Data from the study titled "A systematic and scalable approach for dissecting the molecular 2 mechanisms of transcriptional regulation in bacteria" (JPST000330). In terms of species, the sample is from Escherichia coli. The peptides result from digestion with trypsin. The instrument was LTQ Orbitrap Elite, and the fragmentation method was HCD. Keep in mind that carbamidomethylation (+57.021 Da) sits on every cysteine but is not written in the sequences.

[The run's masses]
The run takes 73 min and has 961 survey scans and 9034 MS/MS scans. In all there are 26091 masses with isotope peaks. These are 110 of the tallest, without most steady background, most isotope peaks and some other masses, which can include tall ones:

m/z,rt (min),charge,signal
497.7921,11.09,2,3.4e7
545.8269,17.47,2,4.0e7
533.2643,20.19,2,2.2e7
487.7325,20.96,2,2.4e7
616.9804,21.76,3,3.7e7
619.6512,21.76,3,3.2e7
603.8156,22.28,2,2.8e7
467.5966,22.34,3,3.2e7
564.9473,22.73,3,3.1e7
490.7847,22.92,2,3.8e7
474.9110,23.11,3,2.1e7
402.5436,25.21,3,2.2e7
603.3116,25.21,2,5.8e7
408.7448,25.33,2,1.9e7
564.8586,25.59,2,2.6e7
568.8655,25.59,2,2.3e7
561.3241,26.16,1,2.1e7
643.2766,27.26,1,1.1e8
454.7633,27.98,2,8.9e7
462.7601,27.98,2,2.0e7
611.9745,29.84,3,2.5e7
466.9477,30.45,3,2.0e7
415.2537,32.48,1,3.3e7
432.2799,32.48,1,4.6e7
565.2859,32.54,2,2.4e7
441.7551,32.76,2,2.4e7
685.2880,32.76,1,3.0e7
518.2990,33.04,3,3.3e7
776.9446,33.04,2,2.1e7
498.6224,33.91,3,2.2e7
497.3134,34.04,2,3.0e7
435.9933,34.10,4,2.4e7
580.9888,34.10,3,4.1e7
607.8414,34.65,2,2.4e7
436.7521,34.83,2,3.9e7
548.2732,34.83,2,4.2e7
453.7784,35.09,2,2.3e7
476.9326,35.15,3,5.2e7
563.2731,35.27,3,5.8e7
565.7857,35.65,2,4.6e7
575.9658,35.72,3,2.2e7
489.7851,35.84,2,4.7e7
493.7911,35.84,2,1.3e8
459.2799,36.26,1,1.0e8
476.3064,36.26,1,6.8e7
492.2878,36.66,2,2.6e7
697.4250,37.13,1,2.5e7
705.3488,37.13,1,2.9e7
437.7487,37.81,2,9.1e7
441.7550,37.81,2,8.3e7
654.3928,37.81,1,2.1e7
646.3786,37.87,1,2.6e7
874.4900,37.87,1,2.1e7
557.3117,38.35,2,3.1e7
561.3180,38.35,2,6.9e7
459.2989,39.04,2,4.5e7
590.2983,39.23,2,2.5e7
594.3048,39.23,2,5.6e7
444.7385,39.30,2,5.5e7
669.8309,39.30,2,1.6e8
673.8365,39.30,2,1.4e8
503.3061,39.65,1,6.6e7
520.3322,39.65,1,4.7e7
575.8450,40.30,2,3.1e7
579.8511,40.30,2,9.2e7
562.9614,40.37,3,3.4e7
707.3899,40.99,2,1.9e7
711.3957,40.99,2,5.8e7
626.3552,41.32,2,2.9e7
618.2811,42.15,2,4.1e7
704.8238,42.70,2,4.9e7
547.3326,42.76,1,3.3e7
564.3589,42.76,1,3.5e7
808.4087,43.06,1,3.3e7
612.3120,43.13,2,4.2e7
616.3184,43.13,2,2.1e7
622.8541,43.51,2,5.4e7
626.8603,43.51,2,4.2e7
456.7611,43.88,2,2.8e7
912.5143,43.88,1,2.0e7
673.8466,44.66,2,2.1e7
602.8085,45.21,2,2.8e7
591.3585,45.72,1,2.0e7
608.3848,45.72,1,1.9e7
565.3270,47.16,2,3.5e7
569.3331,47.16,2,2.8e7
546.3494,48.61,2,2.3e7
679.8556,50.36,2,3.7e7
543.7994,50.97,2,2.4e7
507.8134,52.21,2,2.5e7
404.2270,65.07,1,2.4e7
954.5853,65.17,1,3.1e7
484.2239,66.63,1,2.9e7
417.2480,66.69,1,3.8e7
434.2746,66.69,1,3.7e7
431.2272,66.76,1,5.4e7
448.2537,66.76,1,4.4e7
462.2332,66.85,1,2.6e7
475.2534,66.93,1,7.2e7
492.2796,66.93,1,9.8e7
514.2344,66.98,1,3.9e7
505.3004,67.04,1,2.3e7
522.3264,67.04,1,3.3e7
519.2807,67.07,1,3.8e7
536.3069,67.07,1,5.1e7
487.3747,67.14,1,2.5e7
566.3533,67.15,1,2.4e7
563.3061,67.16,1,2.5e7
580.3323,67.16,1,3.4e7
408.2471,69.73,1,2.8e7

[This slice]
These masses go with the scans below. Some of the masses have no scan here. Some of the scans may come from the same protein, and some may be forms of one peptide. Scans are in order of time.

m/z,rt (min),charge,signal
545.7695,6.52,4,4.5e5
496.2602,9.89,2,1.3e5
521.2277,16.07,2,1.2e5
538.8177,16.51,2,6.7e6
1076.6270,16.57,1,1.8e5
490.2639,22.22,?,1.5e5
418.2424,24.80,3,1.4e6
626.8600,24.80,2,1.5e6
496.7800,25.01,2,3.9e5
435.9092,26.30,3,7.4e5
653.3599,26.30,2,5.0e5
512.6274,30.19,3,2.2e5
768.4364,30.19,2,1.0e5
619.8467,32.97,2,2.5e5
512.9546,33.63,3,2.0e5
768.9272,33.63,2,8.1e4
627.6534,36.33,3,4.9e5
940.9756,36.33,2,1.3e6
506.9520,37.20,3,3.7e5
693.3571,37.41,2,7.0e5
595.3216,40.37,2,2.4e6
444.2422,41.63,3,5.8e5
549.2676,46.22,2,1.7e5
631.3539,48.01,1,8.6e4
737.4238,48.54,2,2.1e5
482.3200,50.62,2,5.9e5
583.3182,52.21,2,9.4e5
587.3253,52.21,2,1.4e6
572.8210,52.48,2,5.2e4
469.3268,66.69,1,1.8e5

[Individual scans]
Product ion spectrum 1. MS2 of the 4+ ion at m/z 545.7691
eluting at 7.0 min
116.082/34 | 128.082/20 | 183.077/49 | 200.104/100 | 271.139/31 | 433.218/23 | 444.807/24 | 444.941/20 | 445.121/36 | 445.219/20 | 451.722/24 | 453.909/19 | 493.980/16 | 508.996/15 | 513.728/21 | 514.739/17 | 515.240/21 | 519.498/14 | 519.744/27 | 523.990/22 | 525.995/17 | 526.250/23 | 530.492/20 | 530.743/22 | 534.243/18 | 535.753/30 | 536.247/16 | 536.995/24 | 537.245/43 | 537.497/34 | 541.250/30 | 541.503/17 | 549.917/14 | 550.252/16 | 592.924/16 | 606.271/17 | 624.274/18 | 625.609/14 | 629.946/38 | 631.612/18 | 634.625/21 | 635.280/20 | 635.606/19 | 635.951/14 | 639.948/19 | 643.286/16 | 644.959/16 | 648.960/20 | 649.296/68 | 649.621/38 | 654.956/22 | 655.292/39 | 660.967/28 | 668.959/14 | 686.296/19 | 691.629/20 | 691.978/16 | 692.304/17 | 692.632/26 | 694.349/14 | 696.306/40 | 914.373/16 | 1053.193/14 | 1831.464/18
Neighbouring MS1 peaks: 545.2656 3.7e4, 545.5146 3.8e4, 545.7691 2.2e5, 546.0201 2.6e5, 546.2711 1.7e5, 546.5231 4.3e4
What each peak is: -
Proposed peptide: no peptide assigned

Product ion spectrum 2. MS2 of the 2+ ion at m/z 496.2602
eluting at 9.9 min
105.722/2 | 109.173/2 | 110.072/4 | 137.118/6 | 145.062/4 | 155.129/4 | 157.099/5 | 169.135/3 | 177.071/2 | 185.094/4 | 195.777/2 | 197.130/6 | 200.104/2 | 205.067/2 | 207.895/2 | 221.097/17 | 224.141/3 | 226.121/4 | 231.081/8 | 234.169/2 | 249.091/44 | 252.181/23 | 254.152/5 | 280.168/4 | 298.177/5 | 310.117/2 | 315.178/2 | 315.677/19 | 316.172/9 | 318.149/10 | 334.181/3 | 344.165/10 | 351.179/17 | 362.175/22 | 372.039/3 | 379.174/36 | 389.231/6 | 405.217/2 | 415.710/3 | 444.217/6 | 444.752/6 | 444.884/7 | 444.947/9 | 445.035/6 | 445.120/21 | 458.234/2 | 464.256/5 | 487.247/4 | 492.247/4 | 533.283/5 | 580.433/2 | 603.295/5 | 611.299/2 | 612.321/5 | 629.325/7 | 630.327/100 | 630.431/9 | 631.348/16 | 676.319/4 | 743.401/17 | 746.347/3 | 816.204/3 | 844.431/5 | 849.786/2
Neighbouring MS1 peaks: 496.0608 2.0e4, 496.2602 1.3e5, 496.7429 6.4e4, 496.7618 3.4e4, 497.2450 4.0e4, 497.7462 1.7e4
What each peak is: 110.072 (Imm-H), 137.118 (y1-H2O), 145.062 (internal SG), 155.129 (y1), 185.094 (b2-CH4SO), 221.097 (a2), 231.081 (b2-H2O), 234.169 (y2-H2O), 249.091 (b2), 252.181 (y2), 298.177 (b3-CH4SO), 315.677 (y6(2+)), 334.181 (a3), 344.165 (b3-H2O), 362.175 (b3), 379.174 (internal PSGH), 389.231 (y3), 464.256 (precursor-CH4SO(2+)), 487.247 (precursor-H2O(2+)), 533.283 (y5), 603.295 (b6), 612.321 (y6-H2O), 630.327 (y6), 743.401 (y7)
Proposed peptide: M[+15.9949]TLPSGHPK[+8.0142], probability 0.99
Protein: Sigma factor-binding protein Crl (crl, Q8X7N6)

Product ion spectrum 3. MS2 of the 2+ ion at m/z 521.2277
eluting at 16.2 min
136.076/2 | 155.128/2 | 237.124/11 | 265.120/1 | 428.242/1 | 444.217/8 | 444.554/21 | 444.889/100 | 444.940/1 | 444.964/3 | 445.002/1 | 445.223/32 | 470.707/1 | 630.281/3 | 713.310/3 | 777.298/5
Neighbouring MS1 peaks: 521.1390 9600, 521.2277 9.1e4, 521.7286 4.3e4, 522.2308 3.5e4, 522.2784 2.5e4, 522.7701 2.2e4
What each peak is: 136.076 (Imm-Y), 155.128 (y1), 237.124 (a2), 265.120 (b2), 428.242 (y3), 470.707 (y7(2+))
Proposed peptide: TYM[+15.9949]SDCLK[+8.0142], probability 0.90
Protein: Phosphate starvation-inducible protein PsiF (psiF, P0AFM4)

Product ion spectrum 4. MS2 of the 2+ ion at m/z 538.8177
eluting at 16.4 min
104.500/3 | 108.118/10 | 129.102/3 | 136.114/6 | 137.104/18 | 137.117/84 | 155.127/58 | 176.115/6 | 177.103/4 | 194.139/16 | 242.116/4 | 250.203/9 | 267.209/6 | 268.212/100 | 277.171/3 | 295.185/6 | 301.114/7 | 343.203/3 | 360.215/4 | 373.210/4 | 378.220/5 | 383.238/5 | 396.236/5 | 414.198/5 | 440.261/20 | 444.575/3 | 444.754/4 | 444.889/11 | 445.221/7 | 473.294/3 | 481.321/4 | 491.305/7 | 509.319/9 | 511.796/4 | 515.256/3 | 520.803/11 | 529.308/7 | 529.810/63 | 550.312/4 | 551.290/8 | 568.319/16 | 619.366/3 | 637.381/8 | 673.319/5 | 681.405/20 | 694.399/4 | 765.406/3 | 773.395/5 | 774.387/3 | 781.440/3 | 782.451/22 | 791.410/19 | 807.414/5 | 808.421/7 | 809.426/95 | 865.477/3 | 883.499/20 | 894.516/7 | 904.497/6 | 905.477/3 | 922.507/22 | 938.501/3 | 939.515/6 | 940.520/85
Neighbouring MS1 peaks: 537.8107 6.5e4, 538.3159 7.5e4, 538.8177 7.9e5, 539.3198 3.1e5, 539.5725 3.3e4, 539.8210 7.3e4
What each peak is: 137.117 (y1-H2O), 155.127 (y1), 194.139 (b2), 250.203 (y2-H2O), 268.212 (y2), 295.185 (b3), 301.114 (internal QGD), 343.203 (internal TLQ), 373.210 (internal GTTL), 378.220 (b4-H2O), 383.238 (y3), 396.236 (b4), 414.198 (internal LQGD), 440.261 (y4), 481.321 (a5), 491.305 (b5-H2O), 509.319 (b5), 529.810 (precursor-H2O(2+)), 550.312 (y5-H2O), 551.290 (y5-NH3), 568.319 (y5), 619.366 (b6-H2O), 637.381 (b6), 681.405 (y6), 694.399 (b7), 781.440 (a8), 782.451 (y7), 791.410 (b8-H2O), 809.426 (b8), 883.499 (y8), 894.516 (a9), 904.497 (b9-H2O), 905.477 (b9-NH3), 922.507 (b9), 940.520 (y9)
Proposed peptide: K[+8.0142]GTTLQGDLK[+8.0142], probability 0.99
Protein: Superoxide dismutase [Mn] (sodA, P66828)

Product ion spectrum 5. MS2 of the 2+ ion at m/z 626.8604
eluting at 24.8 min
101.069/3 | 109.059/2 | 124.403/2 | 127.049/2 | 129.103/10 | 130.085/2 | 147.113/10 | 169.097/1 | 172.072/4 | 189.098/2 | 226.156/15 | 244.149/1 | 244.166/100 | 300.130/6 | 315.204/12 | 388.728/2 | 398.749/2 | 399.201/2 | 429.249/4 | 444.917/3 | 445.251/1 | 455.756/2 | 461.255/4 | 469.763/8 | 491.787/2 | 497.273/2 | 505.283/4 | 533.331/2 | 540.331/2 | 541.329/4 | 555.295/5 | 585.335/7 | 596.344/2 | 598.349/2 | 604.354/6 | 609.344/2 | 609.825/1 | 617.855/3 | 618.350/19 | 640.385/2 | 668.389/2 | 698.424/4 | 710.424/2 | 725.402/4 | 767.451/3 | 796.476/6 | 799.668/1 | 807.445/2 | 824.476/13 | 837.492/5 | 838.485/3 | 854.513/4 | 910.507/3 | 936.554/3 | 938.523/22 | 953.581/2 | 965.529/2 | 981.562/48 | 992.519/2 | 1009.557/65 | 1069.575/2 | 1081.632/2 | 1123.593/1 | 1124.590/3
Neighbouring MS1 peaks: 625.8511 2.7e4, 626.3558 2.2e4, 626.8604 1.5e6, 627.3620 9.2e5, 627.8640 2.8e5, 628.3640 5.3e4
What each peak is: 101.069 (Imm-Q), 129.103 (y1-H2O), 130.085 (y1-NH3), 147.113 (y1), 169.097 (internal AP), 172.072 (b2), 226.156 (y2-H2O), 244.166 (y2), 300.130 (b3), 315.204 (y3), 399.201 (b4), 429.249 (y4), 461.255 (b9-NH3(2+)), 469.763 (b9(2+)), 505.283 (b10(2+)), 541.329 (y10(2+)), 555.295 (b5), 585.335 (y6), 598.349 (y11(2+)), 617.855 (precursor-H2O(2+)), 618.350 (precursor-NH3(2+)), 640.385 (a6), 668.389 (b6), 698.424 (y7), 725.402 (b7), 796.476 (a8), 807.445 (b8-NH3), 824.476 (b8), 837.492 (y8-NH3), 838.485 (y8-NH3 isotope), 854.513 (y8), 936.554 (y9-NH3), 938.523 (b9), 953.581 (y9), 981.562 (a10), 992.519 (b10-NH3), 1009.557 (b10), 1081.632 (y10)
Proposed peptide: GNQVRIGVNAPK, probability 0.99
Protein: Translational regulator CsrA (csrA, P69915)

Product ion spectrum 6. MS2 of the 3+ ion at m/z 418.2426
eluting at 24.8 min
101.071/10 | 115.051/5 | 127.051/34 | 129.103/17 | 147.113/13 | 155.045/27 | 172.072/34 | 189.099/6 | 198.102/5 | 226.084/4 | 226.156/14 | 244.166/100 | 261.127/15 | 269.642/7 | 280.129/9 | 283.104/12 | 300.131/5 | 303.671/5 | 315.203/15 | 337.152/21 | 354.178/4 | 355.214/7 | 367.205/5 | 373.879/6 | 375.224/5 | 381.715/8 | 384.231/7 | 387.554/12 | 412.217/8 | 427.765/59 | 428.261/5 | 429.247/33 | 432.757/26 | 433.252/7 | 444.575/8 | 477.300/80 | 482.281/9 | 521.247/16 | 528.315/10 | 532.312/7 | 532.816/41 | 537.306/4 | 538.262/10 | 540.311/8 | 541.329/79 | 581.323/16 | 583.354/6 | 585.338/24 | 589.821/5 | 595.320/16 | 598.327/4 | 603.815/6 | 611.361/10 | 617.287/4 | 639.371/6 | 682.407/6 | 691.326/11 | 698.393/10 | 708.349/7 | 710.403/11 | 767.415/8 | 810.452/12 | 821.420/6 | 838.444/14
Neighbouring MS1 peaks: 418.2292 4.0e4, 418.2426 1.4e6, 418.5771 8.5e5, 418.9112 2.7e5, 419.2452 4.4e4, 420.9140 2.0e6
Same neutral mass as scan 5, in a different charge state and at about the same time. Shared peaks include that scan's b2, b3, y1, y2, y3, y4, y6 and y10(2+).
What each peak is: 101.071 (Imm-Q), 129.103 (y1-H2O), 147.113 (y1), 155.045 (b2-NH3), 172.072 (b2), 226.156 (y2-H2O), 244.166 (y2), 269.642 (b5-NH3(2+)), 283.104 (b3-NH3), 300.131 (b3), 315.203 (y3), 384.231 (internal QVR), 412.217 (y4-NH3), 427.765 (y8(2+)), 428.261 (y8(2+) isotope), 429.247 (y4), 477.300 (y9(2+)), 528.315 (y5), 532.816 (y10-NH3(2+)), 541.329 (y10(2+)), 585.338 (y6)
Proposed peptide: GNQVRIGVNAPK, probability 0.99
Protein: Translational regulator CsrA (csrA, P69915)

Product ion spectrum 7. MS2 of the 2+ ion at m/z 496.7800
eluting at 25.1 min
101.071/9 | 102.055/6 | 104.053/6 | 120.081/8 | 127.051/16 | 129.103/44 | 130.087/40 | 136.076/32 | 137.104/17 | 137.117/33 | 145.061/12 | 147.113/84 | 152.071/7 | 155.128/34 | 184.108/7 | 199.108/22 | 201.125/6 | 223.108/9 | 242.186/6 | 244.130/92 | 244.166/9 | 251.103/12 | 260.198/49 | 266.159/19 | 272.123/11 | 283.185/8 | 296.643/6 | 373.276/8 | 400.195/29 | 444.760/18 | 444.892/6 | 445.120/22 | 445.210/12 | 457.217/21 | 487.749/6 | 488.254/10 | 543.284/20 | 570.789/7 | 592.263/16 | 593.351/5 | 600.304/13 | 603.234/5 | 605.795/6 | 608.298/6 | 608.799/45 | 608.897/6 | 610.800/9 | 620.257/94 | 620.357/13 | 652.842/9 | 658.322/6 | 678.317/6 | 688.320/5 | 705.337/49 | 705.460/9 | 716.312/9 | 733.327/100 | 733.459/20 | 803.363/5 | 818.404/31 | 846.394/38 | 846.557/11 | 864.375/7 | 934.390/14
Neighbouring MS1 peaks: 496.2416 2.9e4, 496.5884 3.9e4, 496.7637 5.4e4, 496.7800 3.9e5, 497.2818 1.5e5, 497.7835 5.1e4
What each peak is: 129.103 (y1-H2O), 130.087 (y1-NH3), 136.076 (Imm-Y), 147.113 (y1), 242.186 (y2-H2O), 260.198 (y2), 400.195 (b4), 457.217 (b5)
Proposed peptide: RGADGYLLK, probability 0.99
Protein: Nitrate/nitrite response regulator protein NarL (narL, P0AF30)

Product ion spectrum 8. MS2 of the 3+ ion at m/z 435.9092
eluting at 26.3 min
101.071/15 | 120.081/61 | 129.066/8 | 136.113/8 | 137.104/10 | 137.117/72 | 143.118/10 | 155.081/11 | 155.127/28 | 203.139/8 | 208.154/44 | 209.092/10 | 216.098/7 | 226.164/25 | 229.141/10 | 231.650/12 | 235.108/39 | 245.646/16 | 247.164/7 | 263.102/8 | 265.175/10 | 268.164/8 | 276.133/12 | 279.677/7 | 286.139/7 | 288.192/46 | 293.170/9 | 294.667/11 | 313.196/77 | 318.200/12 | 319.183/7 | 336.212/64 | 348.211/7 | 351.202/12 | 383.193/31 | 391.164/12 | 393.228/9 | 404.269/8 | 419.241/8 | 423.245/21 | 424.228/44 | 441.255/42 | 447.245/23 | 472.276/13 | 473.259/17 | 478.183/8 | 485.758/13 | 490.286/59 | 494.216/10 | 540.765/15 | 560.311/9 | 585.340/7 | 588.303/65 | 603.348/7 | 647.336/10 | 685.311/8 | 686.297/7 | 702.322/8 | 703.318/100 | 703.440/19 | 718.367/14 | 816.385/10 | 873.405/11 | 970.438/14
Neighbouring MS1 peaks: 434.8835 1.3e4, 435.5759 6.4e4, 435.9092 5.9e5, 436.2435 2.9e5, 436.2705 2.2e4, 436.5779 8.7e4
What each peak is: 101.071 (Imm-Q), 120.081 (Imm-F), 137.117 (y1-H2O), 155.081 (internal PG), 155.127 (y1), 208.154 (b2), 216.098 (internal QS), 226.164 (y2), 235.108 (internal DF-CO), 245.646 (b5(2+)), 263.102 (internal DF), 265.175 (internal K[+8.0142]Q), 268.164 (internal PGL), 276.133 (internal FQ), 286.139 (internal GLD), 294.667 (y5(2+)), 313.196 (y3), 318.200 (b3-H2O), 319.183 (b3-NH3), 336.212 (b3), 383.193 (internal PGLD), 391.164 (internal DFQ), 423.245 (y4-H2O), 424.228 (y4-NH3), 441.255 (y4), 472.276 (b5-H2O), 473.259 (b5-NH3), 485.758 (y9(2+)), 490.286 (b5)
Proposed peptide: AK[+8.0142]QPGLDFQSAK[+8.0142], probability 0.99
Protein: Protein translocase subunit SecY (secY, P0AGA4)

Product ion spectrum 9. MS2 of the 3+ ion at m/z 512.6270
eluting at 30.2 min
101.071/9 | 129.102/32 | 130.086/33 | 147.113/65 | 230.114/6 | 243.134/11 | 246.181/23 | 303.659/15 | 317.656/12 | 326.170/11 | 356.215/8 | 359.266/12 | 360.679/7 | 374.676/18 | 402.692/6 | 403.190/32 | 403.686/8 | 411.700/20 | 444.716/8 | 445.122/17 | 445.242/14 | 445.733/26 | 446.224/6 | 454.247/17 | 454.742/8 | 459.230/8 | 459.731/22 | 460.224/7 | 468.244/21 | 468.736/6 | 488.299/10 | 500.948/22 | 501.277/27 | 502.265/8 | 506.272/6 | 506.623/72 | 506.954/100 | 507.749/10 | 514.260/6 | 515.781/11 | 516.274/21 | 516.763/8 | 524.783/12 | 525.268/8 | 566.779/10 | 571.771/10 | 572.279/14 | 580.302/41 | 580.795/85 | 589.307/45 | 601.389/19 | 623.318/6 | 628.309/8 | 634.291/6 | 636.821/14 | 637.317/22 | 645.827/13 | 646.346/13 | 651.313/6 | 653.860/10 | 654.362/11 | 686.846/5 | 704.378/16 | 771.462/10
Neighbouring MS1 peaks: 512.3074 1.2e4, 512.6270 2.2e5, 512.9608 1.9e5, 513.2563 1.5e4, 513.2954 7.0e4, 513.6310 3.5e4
What each peak is: 101.071 (a1), 129.102 (y1-H2O), 130.086 (y1-NH3), 147.113 (y1), 230.114 (b2), 243.134 (internal IE), 246.181 (y2), 317.656 (b5-NH3(2+)), 326.170 (b5(2+)), 356.215 (internal IIE), 359.266 (y3), 374.676 (b6-NH3(2+)), 402.692 (b7-H2O(2+)), 403.190 (b7-NH3(2+)), 403.686 (b7-NH3(2+) isotope), 411.700 (b7(2+)), 459.230 (b8-H2O(2+)), 459.731 (b8-NH3(2+)), 460.224 (b8-NH3(2+) isotope), 468.244 (b8(2+)), 488.299 (y4), 506.623 (precursor-H2O(3+)), 506.954 (precursor-NH3(3+)), 514.260 (b4), 515.781 (b9-H2O(2+)), 516.274 (b9-NH3(2+)), 524.783 (b9(2+)), 580.302 (b10-H2O(2+)), 580.795 (b10-NH3(2+)), 589.307 (b10(2+)), 601.389 (y5), 634.291 (b5-NH3), 636.821 (b11-H2O(2+)), 637.317 (b11-NH3(2+)), 645.827 (b11(2+)), 651.313 (b5), 653.860 (y11(2+)), 654.362 (y11(2+) isotope), 686.846 (b12-NH3(2+))
Proposed peptide: QTQRHNGIIELVK, probability 0.99
Protein: Glycerol-3-phosphate regulon repressor (glpR, P0ACL0)

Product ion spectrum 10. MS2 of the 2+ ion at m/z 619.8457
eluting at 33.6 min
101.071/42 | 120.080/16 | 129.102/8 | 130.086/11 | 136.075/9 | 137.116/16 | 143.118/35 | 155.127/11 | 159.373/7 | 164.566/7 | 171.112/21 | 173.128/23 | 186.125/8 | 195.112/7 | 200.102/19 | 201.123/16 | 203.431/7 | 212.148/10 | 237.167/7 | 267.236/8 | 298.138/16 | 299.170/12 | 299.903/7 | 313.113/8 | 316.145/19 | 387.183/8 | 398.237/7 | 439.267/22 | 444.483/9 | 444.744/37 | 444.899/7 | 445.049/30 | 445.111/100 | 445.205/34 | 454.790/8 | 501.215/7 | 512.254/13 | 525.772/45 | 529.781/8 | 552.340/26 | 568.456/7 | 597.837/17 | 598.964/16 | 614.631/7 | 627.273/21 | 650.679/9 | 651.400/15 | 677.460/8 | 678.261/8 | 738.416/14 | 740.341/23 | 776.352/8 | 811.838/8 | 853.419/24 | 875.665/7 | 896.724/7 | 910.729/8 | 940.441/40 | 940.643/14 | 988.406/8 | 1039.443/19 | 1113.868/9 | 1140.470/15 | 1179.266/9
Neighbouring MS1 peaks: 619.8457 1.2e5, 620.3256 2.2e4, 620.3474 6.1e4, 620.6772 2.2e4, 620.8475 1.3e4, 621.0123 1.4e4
What each peak is: 101.071 (Imm-Q), 137.116 (y1-H2O), 143.118 (a2), 155.127 (y1), 171.112 (b2), 299.170 (b3), 439.267 (y4), 501.215 (b5), 525.772 (y10-H2O(2+)), 552.340 (y5), 651.400 (y6)
Proposed peptide: VAQSDSVINGLK[+8.0142], probability 0.99
Protein: Uncharacterized protein YgiM (ygiM, P0ADU0)

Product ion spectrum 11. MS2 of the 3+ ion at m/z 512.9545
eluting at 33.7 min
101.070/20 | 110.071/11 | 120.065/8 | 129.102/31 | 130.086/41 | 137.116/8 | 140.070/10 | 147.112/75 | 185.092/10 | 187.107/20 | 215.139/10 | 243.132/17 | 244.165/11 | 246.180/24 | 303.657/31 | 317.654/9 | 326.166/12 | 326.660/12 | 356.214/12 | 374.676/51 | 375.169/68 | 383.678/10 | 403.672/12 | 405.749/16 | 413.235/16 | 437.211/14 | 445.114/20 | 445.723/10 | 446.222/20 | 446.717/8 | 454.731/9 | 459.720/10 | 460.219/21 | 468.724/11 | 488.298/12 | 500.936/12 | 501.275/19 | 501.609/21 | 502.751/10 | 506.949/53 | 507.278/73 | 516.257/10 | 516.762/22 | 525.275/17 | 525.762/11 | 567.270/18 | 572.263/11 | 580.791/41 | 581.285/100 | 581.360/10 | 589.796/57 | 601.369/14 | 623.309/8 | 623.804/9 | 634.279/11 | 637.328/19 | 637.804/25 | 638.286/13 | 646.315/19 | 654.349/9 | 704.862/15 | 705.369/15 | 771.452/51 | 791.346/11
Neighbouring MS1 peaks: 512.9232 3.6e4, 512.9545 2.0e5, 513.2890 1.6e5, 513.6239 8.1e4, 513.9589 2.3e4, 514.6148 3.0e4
Against scan 9, the neutral mass is about 0.98 Da heavier. Recurring here: scan 9's b5(2+), y1, y2 and y4. Moved by the same mass, divided by the ion's charge: that scan's b8(2+) to 468.724, b9(2+) to 525.275, b10(2+) to 589.796, b11(2+) to 646.315, y11(2+) to 654.349.
What each peak is: 101.070 (a1), 110.071 (Imm-H), 129.102 (y1-H2O), 130.086 (y1-NH3), 147.112 (y1), 215.139 (internal IE-CO), 243.132 (internal IE), 246.180 (y2), 317.654 (b5-NH3(2+)), 326.166 (b5(2+)), 356.214 (internal IIE), 374.676 (b6-H2O(2+)), 375.169 (b6-NH3(2+)), 383.678 (b6(2+)), 403.672 (b7-NH3(2+)), 413.235 (internal GIIE), 459.720 (b8-H2O(2+)), 460.219 (b8-NH3(2+)), 468.724 (b8(2+)), 488.298 (y4), 506.949 (precursor-H2O(3+)), 507.278 (precursor-NH3(3+)), 516.257 (b9-H2O(2+)), 516.762 (b9-NH3(2+)), 525.275 (b9(2+)), 580.791 (b10-H2O(2+)), 581.285 (b10-NH3(2+)), 589.796 (b10(2+)), 601.369 (y5), 634.279 (b5-NH3), 637.328 (b11-H2O(2+)), 637.804 (b11-NH3(2+)), 646.315 (b11(2+)), 654.349 (y11(2+)), 704.862 (y12(2+)), 705.369 (y12(2+) isotope)
Proposed peptide: QTQRHN[+0.9840]GIIELVK, probability 0.95
Protein: Glycerol-3-phosphate regulon repressor (glpR, P0ACL0)

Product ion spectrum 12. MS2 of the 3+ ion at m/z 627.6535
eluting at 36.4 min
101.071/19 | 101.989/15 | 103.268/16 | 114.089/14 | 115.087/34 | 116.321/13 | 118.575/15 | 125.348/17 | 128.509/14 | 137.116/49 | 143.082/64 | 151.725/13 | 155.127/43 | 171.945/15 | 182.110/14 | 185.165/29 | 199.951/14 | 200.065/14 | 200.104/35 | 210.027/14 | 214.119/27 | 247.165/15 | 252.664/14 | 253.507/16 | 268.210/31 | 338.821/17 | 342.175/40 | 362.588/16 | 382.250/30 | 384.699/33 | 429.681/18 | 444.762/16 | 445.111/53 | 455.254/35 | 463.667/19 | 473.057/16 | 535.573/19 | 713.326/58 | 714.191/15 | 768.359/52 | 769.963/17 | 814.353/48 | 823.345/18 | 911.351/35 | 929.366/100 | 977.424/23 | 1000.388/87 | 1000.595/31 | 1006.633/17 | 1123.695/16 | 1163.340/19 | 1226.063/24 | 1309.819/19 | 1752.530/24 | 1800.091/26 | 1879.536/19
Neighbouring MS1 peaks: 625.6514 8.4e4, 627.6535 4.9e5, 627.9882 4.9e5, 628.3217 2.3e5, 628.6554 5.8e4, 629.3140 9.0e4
What each peak is: 101.071 (Imm-Q), 115.087 (a2), 137.116 (y1-H2O), 143.082 (b2), 155.127 (y1), 214.119 (b3), 268.210 (y2), 342.175 (b4), 382.250 (y3), 455.254 (b5)
Proposed peptide: AAAQLQQGLADTSDENLK[+8.0142], probability 0.90
Protein: Ancillary SecYEG translocon subunit (yfgM, P76576)

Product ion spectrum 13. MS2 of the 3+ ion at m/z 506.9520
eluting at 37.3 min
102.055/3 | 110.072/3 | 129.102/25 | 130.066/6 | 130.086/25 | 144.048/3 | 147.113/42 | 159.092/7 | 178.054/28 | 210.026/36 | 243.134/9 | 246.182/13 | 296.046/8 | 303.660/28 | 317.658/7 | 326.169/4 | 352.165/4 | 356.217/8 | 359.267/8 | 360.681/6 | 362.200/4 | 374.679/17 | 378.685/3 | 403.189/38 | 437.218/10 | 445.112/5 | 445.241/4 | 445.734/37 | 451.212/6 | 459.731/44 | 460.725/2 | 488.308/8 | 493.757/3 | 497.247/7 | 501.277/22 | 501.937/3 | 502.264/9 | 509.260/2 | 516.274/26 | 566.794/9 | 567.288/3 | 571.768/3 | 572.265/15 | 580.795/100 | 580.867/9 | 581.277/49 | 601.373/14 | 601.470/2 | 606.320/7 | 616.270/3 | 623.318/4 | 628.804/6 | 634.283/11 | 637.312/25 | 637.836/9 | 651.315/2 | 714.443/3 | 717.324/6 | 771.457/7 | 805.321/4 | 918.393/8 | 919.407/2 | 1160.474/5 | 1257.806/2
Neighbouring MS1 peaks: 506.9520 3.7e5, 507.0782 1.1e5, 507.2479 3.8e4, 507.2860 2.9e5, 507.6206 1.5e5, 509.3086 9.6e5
Against scan 9, the neutral mass is about 17.02 Da lighter. Shared peaks include that scan's y1, y2, y3 and y4. Shifted by that mass, divided by the ion's charge: scan 9's b4 to 497.247, b5(2+) to 317.658, b7(2+) to 403.189, b8(2+) to 459.731, b9(2+) to 516.274.
What each peak is: 102.055 (Imm-E), 110.072 (Imm-H), 129.102 (y1-H2O), 130.086 (y1-NH3), 147.113 (y1), 243.134 (internal IE), 246.182 (y2), 317.658 (b5(2+)), 356.217 (internal IIE), 359.267 (y3), 374.679 (b6(2+)), 403.189 (b7(2+)), 459.731 (b8(2+)), 488.308 (y4), 497.247 (b4), 501.277 (precursor-NH3(3+)), 516.274 (b9(2+)), 580.795 (b10(2+))
Proposed peptide: [-17.0265]-QTQRHNGIIELVK, probability 0.99
Protein: Glycerol-3-phosphate regulon repressor (glpR, P0ACL0)

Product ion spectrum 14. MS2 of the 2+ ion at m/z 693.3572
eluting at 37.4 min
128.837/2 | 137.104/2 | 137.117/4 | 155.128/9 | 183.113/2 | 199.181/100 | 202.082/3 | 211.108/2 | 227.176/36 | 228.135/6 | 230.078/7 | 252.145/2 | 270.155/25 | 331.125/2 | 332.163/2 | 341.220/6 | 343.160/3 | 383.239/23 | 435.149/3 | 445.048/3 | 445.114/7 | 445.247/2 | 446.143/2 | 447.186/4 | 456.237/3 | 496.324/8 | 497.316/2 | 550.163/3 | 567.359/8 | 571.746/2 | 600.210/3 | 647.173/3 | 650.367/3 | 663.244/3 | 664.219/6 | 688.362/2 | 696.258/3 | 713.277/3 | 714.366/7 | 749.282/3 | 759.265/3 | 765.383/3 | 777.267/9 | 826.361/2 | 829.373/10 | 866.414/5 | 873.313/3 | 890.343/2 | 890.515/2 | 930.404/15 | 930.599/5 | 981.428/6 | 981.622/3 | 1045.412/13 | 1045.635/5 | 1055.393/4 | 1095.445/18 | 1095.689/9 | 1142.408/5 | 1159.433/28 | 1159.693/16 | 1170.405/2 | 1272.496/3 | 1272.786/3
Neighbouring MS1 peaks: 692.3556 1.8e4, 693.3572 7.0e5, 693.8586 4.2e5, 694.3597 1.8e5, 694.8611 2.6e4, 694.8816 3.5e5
What each peak is: 137.117 (y1-H2O), 155.128 (y1), 199.181 (a2), 202.082 (internal ND-CO), 227.176 (b2), 228.135 (internal LN), 230.078 (internal ND), 252.145 (y2-H2O), 270.155 (y2), 331.125 (internal NDT), 332.163 (internal M[+15.9949]AI), 341.220 (b3), 343.160 (internal LND), 383.239 (y3), 435.149 (internal TDM[+15.9949]A), 445.247 (internal M[+15.9949]AII), 447.186 (internal DM[+15.9949]AI), 496.324 (y4), 567.359 (y5)
Proposed peptide: LLNDTDM[+15.9949]AIIDK[+8.0142], probability 0.99
Protein: Ribose-phosphate pyrophosphokinase (prs, P0A719)

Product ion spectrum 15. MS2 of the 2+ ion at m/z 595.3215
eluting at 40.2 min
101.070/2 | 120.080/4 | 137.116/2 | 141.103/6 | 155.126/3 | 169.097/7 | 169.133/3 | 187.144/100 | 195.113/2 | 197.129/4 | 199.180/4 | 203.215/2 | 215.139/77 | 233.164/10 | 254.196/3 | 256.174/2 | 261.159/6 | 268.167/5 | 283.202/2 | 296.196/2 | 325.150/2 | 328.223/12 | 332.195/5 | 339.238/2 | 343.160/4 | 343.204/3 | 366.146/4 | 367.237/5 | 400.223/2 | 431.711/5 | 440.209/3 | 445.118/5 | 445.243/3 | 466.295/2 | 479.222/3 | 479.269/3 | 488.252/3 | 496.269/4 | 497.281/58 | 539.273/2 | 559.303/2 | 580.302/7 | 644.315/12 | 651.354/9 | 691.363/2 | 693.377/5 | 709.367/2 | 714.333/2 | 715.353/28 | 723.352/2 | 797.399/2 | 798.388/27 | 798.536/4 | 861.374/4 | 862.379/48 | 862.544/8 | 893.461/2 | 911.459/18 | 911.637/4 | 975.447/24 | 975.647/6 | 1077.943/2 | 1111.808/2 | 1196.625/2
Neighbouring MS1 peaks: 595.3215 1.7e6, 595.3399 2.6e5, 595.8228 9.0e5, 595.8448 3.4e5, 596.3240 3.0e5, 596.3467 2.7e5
What each peak is: 120.080 (Imm-F), 137.116 (y1-H2O), 155.126 (y1), 187.144 (a2), 197.129 (b2-H2O), 215.139 (b2), 233.164 (internal IF-CO), 256.174 (y2), 261.159 (internal IF), 328.223 (b3), 332.195 (internal IFA), 343.160 (internal PGST), 343.204 (y3), 366.146 (internal FAM[+15.9949]), 400.223 (y4), 431.711 (y8(2+)), 479.269 (y5-H2O), 488.252 (y9(2+)), 497.281 (y5), 644.315 (y6), 651.354 (y7-CH4SO), 715.353 (y7)
Proposed peptide: TLIFAM[+15.9949]PGSTK[+8.0142], probability 0.99
Protein: Molybdenum cofactor biosynthesis protein B (moaB, P0AF00)

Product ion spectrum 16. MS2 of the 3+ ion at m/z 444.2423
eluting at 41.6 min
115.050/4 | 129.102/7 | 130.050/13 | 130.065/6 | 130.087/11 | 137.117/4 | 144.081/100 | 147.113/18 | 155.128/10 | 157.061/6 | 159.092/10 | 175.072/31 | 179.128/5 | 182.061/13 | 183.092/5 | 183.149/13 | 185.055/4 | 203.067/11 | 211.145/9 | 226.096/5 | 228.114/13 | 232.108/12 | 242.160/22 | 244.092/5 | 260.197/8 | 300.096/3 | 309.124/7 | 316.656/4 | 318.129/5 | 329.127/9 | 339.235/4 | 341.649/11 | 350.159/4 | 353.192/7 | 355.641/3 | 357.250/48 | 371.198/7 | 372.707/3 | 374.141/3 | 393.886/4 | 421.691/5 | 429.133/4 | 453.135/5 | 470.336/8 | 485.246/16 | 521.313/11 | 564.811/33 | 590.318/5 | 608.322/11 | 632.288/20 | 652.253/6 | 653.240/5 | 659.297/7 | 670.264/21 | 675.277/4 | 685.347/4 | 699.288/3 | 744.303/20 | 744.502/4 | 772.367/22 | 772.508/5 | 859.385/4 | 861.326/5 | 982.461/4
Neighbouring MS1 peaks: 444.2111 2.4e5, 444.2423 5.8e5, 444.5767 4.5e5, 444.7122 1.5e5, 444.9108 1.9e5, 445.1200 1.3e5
What each peak is: 129.102 (y1-H2O), 130.087 (y1-NH3), 147.113 (y1), 159.092 (Imm-W), 175.072 (a2), 179.128 (y3(2+)), 185.055 (b2-H2O), 203.067 (b2), 260.197 (y2), 339.235 (y3-H2O), 357.250 (y3), 470.336 (y4), 521.313 (y9(2+))
Proposed peptide: DSSGRTAWIPLK, probability 0.99
Protein: Uncharacterized protein YgiM (ygiM, P0ADU0)

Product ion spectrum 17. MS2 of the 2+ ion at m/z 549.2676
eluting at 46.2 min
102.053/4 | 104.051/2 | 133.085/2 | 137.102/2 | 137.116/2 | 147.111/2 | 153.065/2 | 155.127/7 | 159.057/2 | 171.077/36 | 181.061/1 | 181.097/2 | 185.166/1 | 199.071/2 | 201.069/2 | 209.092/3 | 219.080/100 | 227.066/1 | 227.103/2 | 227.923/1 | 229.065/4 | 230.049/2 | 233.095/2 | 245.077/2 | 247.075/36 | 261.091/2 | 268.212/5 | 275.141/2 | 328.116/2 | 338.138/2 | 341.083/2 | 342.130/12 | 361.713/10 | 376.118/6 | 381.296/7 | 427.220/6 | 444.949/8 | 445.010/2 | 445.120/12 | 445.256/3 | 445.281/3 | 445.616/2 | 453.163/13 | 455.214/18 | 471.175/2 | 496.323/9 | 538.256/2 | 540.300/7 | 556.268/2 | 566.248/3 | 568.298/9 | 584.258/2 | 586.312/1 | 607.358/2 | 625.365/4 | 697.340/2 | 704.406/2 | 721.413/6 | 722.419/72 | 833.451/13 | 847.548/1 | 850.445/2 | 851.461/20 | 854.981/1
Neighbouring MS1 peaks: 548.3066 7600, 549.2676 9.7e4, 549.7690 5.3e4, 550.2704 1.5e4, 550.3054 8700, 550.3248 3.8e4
What each peak is: 102.053 (Imm-E), 104.051 (Imm-M), 137.116 (y1-H2O), 155.127 (y1), 209.092 (internal EP-H2O), 219.080 (a2), 227.066 (internal ED-H2O), 227.103 (internal EP), 229.065 (b2-H2O), 233.095 (internal ME-CO), 245.077 (internal ED), 247.075 (b2), 261.091 (internal ME), 268.212 (y2), 342.130 (internal PED), 361.713 (y6(2+)), 376.118 (b3), 381.296 (y3), 455.214 (internal PEDL), 471.175 (internal EPED), 496.323 (y4), 568.298 (internal PEDLL), 607.358 (y5-H2O), 625.365 (y5), 704.406 (y6-H2O), 722.419 (y6), 833.451 (y7-H2O), 851.461 (y7)
Proposed peptide: DMEPEDLLK[+8.0142], probability 0.99
Protein: Nitrate/nitrite response regulator protein NarL (narL, P0AF30)

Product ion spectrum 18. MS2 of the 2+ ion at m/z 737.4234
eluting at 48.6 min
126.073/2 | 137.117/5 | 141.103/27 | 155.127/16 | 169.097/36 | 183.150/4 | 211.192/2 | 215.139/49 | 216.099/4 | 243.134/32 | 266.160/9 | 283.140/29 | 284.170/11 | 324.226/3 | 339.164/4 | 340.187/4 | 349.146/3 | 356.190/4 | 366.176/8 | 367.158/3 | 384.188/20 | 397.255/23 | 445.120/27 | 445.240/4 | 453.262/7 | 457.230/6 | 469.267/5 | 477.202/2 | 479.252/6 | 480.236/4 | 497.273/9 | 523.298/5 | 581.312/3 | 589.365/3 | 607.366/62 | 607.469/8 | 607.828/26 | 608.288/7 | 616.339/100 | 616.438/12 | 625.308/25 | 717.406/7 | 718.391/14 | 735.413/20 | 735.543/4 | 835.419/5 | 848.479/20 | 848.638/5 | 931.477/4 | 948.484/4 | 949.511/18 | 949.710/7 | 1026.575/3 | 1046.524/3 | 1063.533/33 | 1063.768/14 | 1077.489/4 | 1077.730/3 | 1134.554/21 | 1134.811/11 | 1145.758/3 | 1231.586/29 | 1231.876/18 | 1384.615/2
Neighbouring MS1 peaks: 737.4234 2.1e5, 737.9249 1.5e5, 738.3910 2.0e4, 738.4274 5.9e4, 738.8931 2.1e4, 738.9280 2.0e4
What each peak is: 137.117 (y1-H2O), 155.127 (y1), 215.139 (a2), 243.134 (b2), 266.160 (y2-H2O), 283.140 (internal PAN), 284.170 (y2), 324.226 (internal PIL), 340.187 (b3), 384.188 (internal PANT), 397.255 (y3), 497.273 (internal PANTL)
Proposed peptide: LEPANTLQPILEK[+8.0142], probability 0.80; or none of these, probability 0.20
Protein: Bifunctional protein TrpGD (trpGD, P00904), if the peptide is right

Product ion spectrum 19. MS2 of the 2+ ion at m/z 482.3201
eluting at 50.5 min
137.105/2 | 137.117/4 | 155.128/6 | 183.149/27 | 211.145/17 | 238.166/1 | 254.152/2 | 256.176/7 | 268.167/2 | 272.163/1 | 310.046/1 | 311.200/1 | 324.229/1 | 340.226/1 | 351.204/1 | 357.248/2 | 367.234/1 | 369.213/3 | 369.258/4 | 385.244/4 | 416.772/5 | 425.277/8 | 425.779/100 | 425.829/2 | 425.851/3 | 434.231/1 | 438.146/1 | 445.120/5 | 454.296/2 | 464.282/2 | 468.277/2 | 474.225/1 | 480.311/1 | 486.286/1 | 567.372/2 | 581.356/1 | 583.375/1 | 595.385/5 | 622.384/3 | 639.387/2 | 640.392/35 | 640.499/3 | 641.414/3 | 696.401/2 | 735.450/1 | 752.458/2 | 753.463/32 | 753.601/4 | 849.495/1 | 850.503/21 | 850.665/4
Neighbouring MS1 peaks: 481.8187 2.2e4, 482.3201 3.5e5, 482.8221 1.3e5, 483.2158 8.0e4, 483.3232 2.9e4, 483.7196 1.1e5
What each peak is: 425.779 (y6(2+)), 468.277 (y3)
Proposed peptide: LILRHRR, probability 0.45; or none of these, probability 0.55
Protein: Uncharacterized electron transport protein YkgF (ykgF, P77536), if the peptide is right

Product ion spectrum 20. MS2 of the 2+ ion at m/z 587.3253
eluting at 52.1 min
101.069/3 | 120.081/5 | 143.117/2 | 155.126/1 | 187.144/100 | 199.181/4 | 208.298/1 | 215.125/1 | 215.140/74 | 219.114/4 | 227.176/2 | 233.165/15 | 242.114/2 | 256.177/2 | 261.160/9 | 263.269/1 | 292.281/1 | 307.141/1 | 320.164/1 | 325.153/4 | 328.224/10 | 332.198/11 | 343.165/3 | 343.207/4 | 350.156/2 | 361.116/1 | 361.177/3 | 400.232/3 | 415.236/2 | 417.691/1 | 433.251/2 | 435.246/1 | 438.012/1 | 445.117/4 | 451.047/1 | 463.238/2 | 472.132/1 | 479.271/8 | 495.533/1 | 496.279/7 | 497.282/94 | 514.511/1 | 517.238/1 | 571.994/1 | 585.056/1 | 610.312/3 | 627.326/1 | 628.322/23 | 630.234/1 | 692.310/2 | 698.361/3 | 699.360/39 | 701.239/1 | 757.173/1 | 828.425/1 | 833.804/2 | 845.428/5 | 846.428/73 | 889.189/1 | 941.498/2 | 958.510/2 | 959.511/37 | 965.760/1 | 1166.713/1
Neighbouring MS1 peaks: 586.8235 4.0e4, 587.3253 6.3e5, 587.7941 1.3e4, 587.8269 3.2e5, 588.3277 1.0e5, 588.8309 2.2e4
Compared with scan 15, the neutral mass is about 15.99 Da lighter. Shared peaks include scan 15's b2, b3, y1, y2, y3, y4 and y5. Shifted by that mass: scan 15's y6 to 628.322, y7 to 699.360.
What each peak is: 120.081 (Imm-F), 155.126 (y1), 187.144 (a2), 199.181 (internal LI-CO), 215.140 (b2), 219.114 (internal FA), 227.176 (internal LI), 233.165 (internal IF-CO), 242.114 (internal PGS), 256.177 (y2), 261.160 (internal IF), 328.224 (b3), 332.198 (internal IFA), 343.165 (internal PGST), 343.207 (y3), 350.156 (internal FAM), 400.232 (y4), 463.238 (internal IFAM), 479.271 (y5-H2O), 497.282 (y5), 610.312 (y6-H2O), 628.322 (y6), 699.360 (y7), 828.425 (y8-H2O), 846.428 (y8), 941.498 (y9-H2O), 959.511 (y9)
Proposed peptide: TLIFAMPGSTK[+8.0142], probability 0.99
Protein: Molybdenum cofactor biosynthesis protein B (moaB, P0AF00)

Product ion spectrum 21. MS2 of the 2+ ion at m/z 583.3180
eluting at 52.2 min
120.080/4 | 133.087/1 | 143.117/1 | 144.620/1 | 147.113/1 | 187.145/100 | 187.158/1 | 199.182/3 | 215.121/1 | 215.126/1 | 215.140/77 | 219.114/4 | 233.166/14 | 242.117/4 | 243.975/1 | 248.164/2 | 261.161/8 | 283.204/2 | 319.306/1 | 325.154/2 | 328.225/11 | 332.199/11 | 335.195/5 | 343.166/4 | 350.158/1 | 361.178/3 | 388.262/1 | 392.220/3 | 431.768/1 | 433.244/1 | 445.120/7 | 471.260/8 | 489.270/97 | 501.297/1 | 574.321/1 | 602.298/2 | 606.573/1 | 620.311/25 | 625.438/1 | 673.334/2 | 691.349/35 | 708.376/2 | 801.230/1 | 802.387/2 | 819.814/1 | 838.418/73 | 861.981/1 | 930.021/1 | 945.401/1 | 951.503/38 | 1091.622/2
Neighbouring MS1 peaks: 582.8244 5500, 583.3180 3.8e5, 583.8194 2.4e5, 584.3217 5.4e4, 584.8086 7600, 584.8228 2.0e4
Compared with scan 20, this peptide measures about 8.01 Da lighter. Recurring here: scan 20's b2 and b3. Shifted by that mass: scan 20's y1 to 147.113, y2 to 248.164, y3 to 335.195, y4 to 392.220, y5 to 489.270.
What each peak is: 120.080 (Imm-F), 147.113 (y1), 187.145 (a2), 215.140 (b2), 219.114 (internal FA), 233.166 (internal IF-CO), 242.117 (internal PGS), 248.164 (y2), 261.161 (internal IF), 328.225 (b3), 332.199 (internal IFA), 335.195 (y3), 343.166 (internal PGST), 350.158 (internal FAM), 392.220 (y4), 471.260 (y5-H2O), 489.270 (y5), 574.321 (precursor-H2O(2+)), 602.298 (y6-H2O), 620.311 (y6), 673.334 (y7-H2O), 691.349 (y7), 838.418 (y8), 951.503 (y9)
Proposed peptide: TLIFAMPGSTK, probability 0.99
Protein: Molybdenum cofactor biosynthesis protein B (moaB, P0AF00)

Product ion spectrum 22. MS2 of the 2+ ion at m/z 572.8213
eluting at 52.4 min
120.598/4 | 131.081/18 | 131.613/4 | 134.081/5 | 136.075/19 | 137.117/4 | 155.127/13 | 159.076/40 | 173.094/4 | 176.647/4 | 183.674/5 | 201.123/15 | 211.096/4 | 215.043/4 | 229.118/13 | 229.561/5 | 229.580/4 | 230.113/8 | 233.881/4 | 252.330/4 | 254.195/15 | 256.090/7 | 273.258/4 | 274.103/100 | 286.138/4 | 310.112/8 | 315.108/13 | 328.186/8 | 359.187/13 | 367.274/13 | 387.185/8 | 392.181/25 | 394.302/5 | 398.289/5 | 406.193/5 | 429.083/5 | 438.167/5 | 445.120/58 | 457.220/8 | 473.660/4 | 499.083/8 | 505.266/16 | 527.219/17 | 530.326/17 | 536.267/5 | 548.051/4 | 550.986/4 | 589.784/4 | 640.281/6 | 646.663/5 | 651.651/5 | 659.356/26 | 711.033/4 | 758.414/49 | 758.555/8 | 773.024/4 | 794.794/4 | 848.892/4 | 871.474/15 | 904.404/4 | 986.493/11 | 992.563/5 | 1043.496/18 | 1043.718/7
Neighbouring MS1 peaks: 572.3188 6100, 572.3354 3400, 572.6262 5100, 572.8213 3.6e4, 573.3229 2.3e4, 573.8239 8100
What each peak is: 131.081 (a2), 136.075 (Imm-Y), 137.117 (y1-H2O), 155.127 (y1), 159.076 (b2), 254.195 (y2), 256.090 (b3-H2O), 274.103 (b3), 286.138 (internal GDI), 328.186 (internal DIV), 359.187 (a4), 367.274 (y3), 387.185 (b4), 392.181 (internal VEY), 406.193 (internal EYL), 505.266 (internal IVEY)
Proposed peptide: TGDIVEYLVK[+8.0142], probability 0.99
Protein: Proline--tRNA ligase (proS, Q8X8W2)

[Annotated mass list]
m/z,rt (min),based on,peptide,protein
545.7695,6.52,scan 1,not assigned,-
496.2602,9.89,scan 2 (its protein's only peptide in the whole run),M[+15.9949]TLPSGHPK[+8.0142],crl (rests on one peptide)
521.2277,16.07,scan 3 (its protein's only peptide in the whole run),TYM[+15.9949]SDCLK[+8.0142],psiF (rests on one peptide)
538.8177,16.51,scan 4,K[+8.0142]GTTLQGDLK[+8.0142],sodA
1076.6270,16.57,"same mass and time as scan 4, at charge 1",K[+8.0142]GTTLQGDLK[+8.0142],sodA
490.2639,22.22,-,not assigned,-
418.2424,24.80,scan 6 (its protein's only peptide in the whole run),GNQVRIGVNAPK,csrA (rests on one peptide)
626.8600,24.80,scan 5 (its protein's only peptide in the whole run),GNQVRIGVNAPK,csrA (rests on one peptide)
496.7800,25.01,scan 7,RGADGYLLK,narL
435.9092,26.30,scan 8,AK[+8.0142]QPGLDFQSAK[+8.0142],secY
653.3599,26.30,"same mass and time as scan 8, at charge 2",AK[+8.0142]QPGLDFQSAK[+8.0142],secY
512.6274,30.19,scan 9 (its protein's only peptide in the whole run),QTQRHNGIIELVK,glpR (rests on one peptide)
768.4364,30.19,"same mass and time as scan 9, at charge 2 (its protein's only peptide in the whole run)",QTQRHNGIIELVK,glpR (rests on one peptide)
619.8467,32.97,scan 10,VAQSDSVINGLK[+8.0142],ygiM
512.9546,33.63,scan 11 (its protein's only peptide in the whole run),QTQRHN[+0.9840]GIIELVK,glpR (rests on one peptide)
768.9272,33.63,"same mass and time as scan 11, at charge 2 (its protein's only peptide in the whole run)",QTQRHN[+0.9840]GIIELVK,glpR (rests on one peptide)
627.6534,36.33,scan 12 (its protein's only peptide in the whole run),AAAQLQQGLADTSDENLK[+8.0142],yfgM (rests on one peptide)
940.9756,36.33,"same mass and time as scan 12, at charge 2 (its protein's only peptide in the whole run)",AAAQLQQGLADTSDENLK[+8.0142],yfgM (rests on one peptide)
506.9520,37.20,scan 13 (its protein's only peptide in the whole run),[-17.0265]-QTQRHNGIIELVK,glpR (rests on one peptide)
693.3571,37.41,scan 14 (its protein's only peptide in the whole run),LLNDTDM[+15.9949]AIIDK[+8.0142],prs (rests on one peptide)
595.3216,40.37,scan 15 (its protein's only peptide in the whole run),TLIFAM[+15.9949]PGSTK[+8.0142],moaB (rests on one peptide)
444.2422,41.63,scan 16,DSSGRTAWIPLK,ygiM
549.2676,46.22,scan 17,DMEPEDLLK[+8.0142],narL
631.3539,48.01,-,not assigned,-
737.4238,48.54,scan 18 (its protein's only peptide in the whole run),LEPANTLQPILEK[+8.0142] (uncertain),"trpGD, if the peptide is right (rests on one peptide)"
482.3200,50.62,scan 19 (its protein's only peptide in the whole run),LILRHRR (only a guess),"ykgF, if the peptide is right (rests on one peptide)"
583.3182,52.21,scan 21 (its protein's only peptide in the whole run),TLIFAMPGSTK,moaB (rests on one peptide)
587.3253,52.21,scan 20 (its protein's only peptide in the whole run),TLIFAMPGSTK[+8.0142],moaB (rests on one peptide)
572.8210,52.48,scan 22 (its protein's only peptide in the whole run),TGDIVEYLVK[+8.0142],proS (rests on one peptide)
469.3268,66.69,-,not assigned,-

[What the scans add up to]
- Scans 7 and 17: 2 peptides of Nitrate/nitrite response regulator protein NarL (narL, P0AF30). These scans cover residues 101-118 of its 216 residues.
- Scans 10 and 16: 2 peptides of Uncharacterized protein YgiM (ygiM, P0ADU0). These scans cover residues 72-83 and 127-138 of its 206 residues.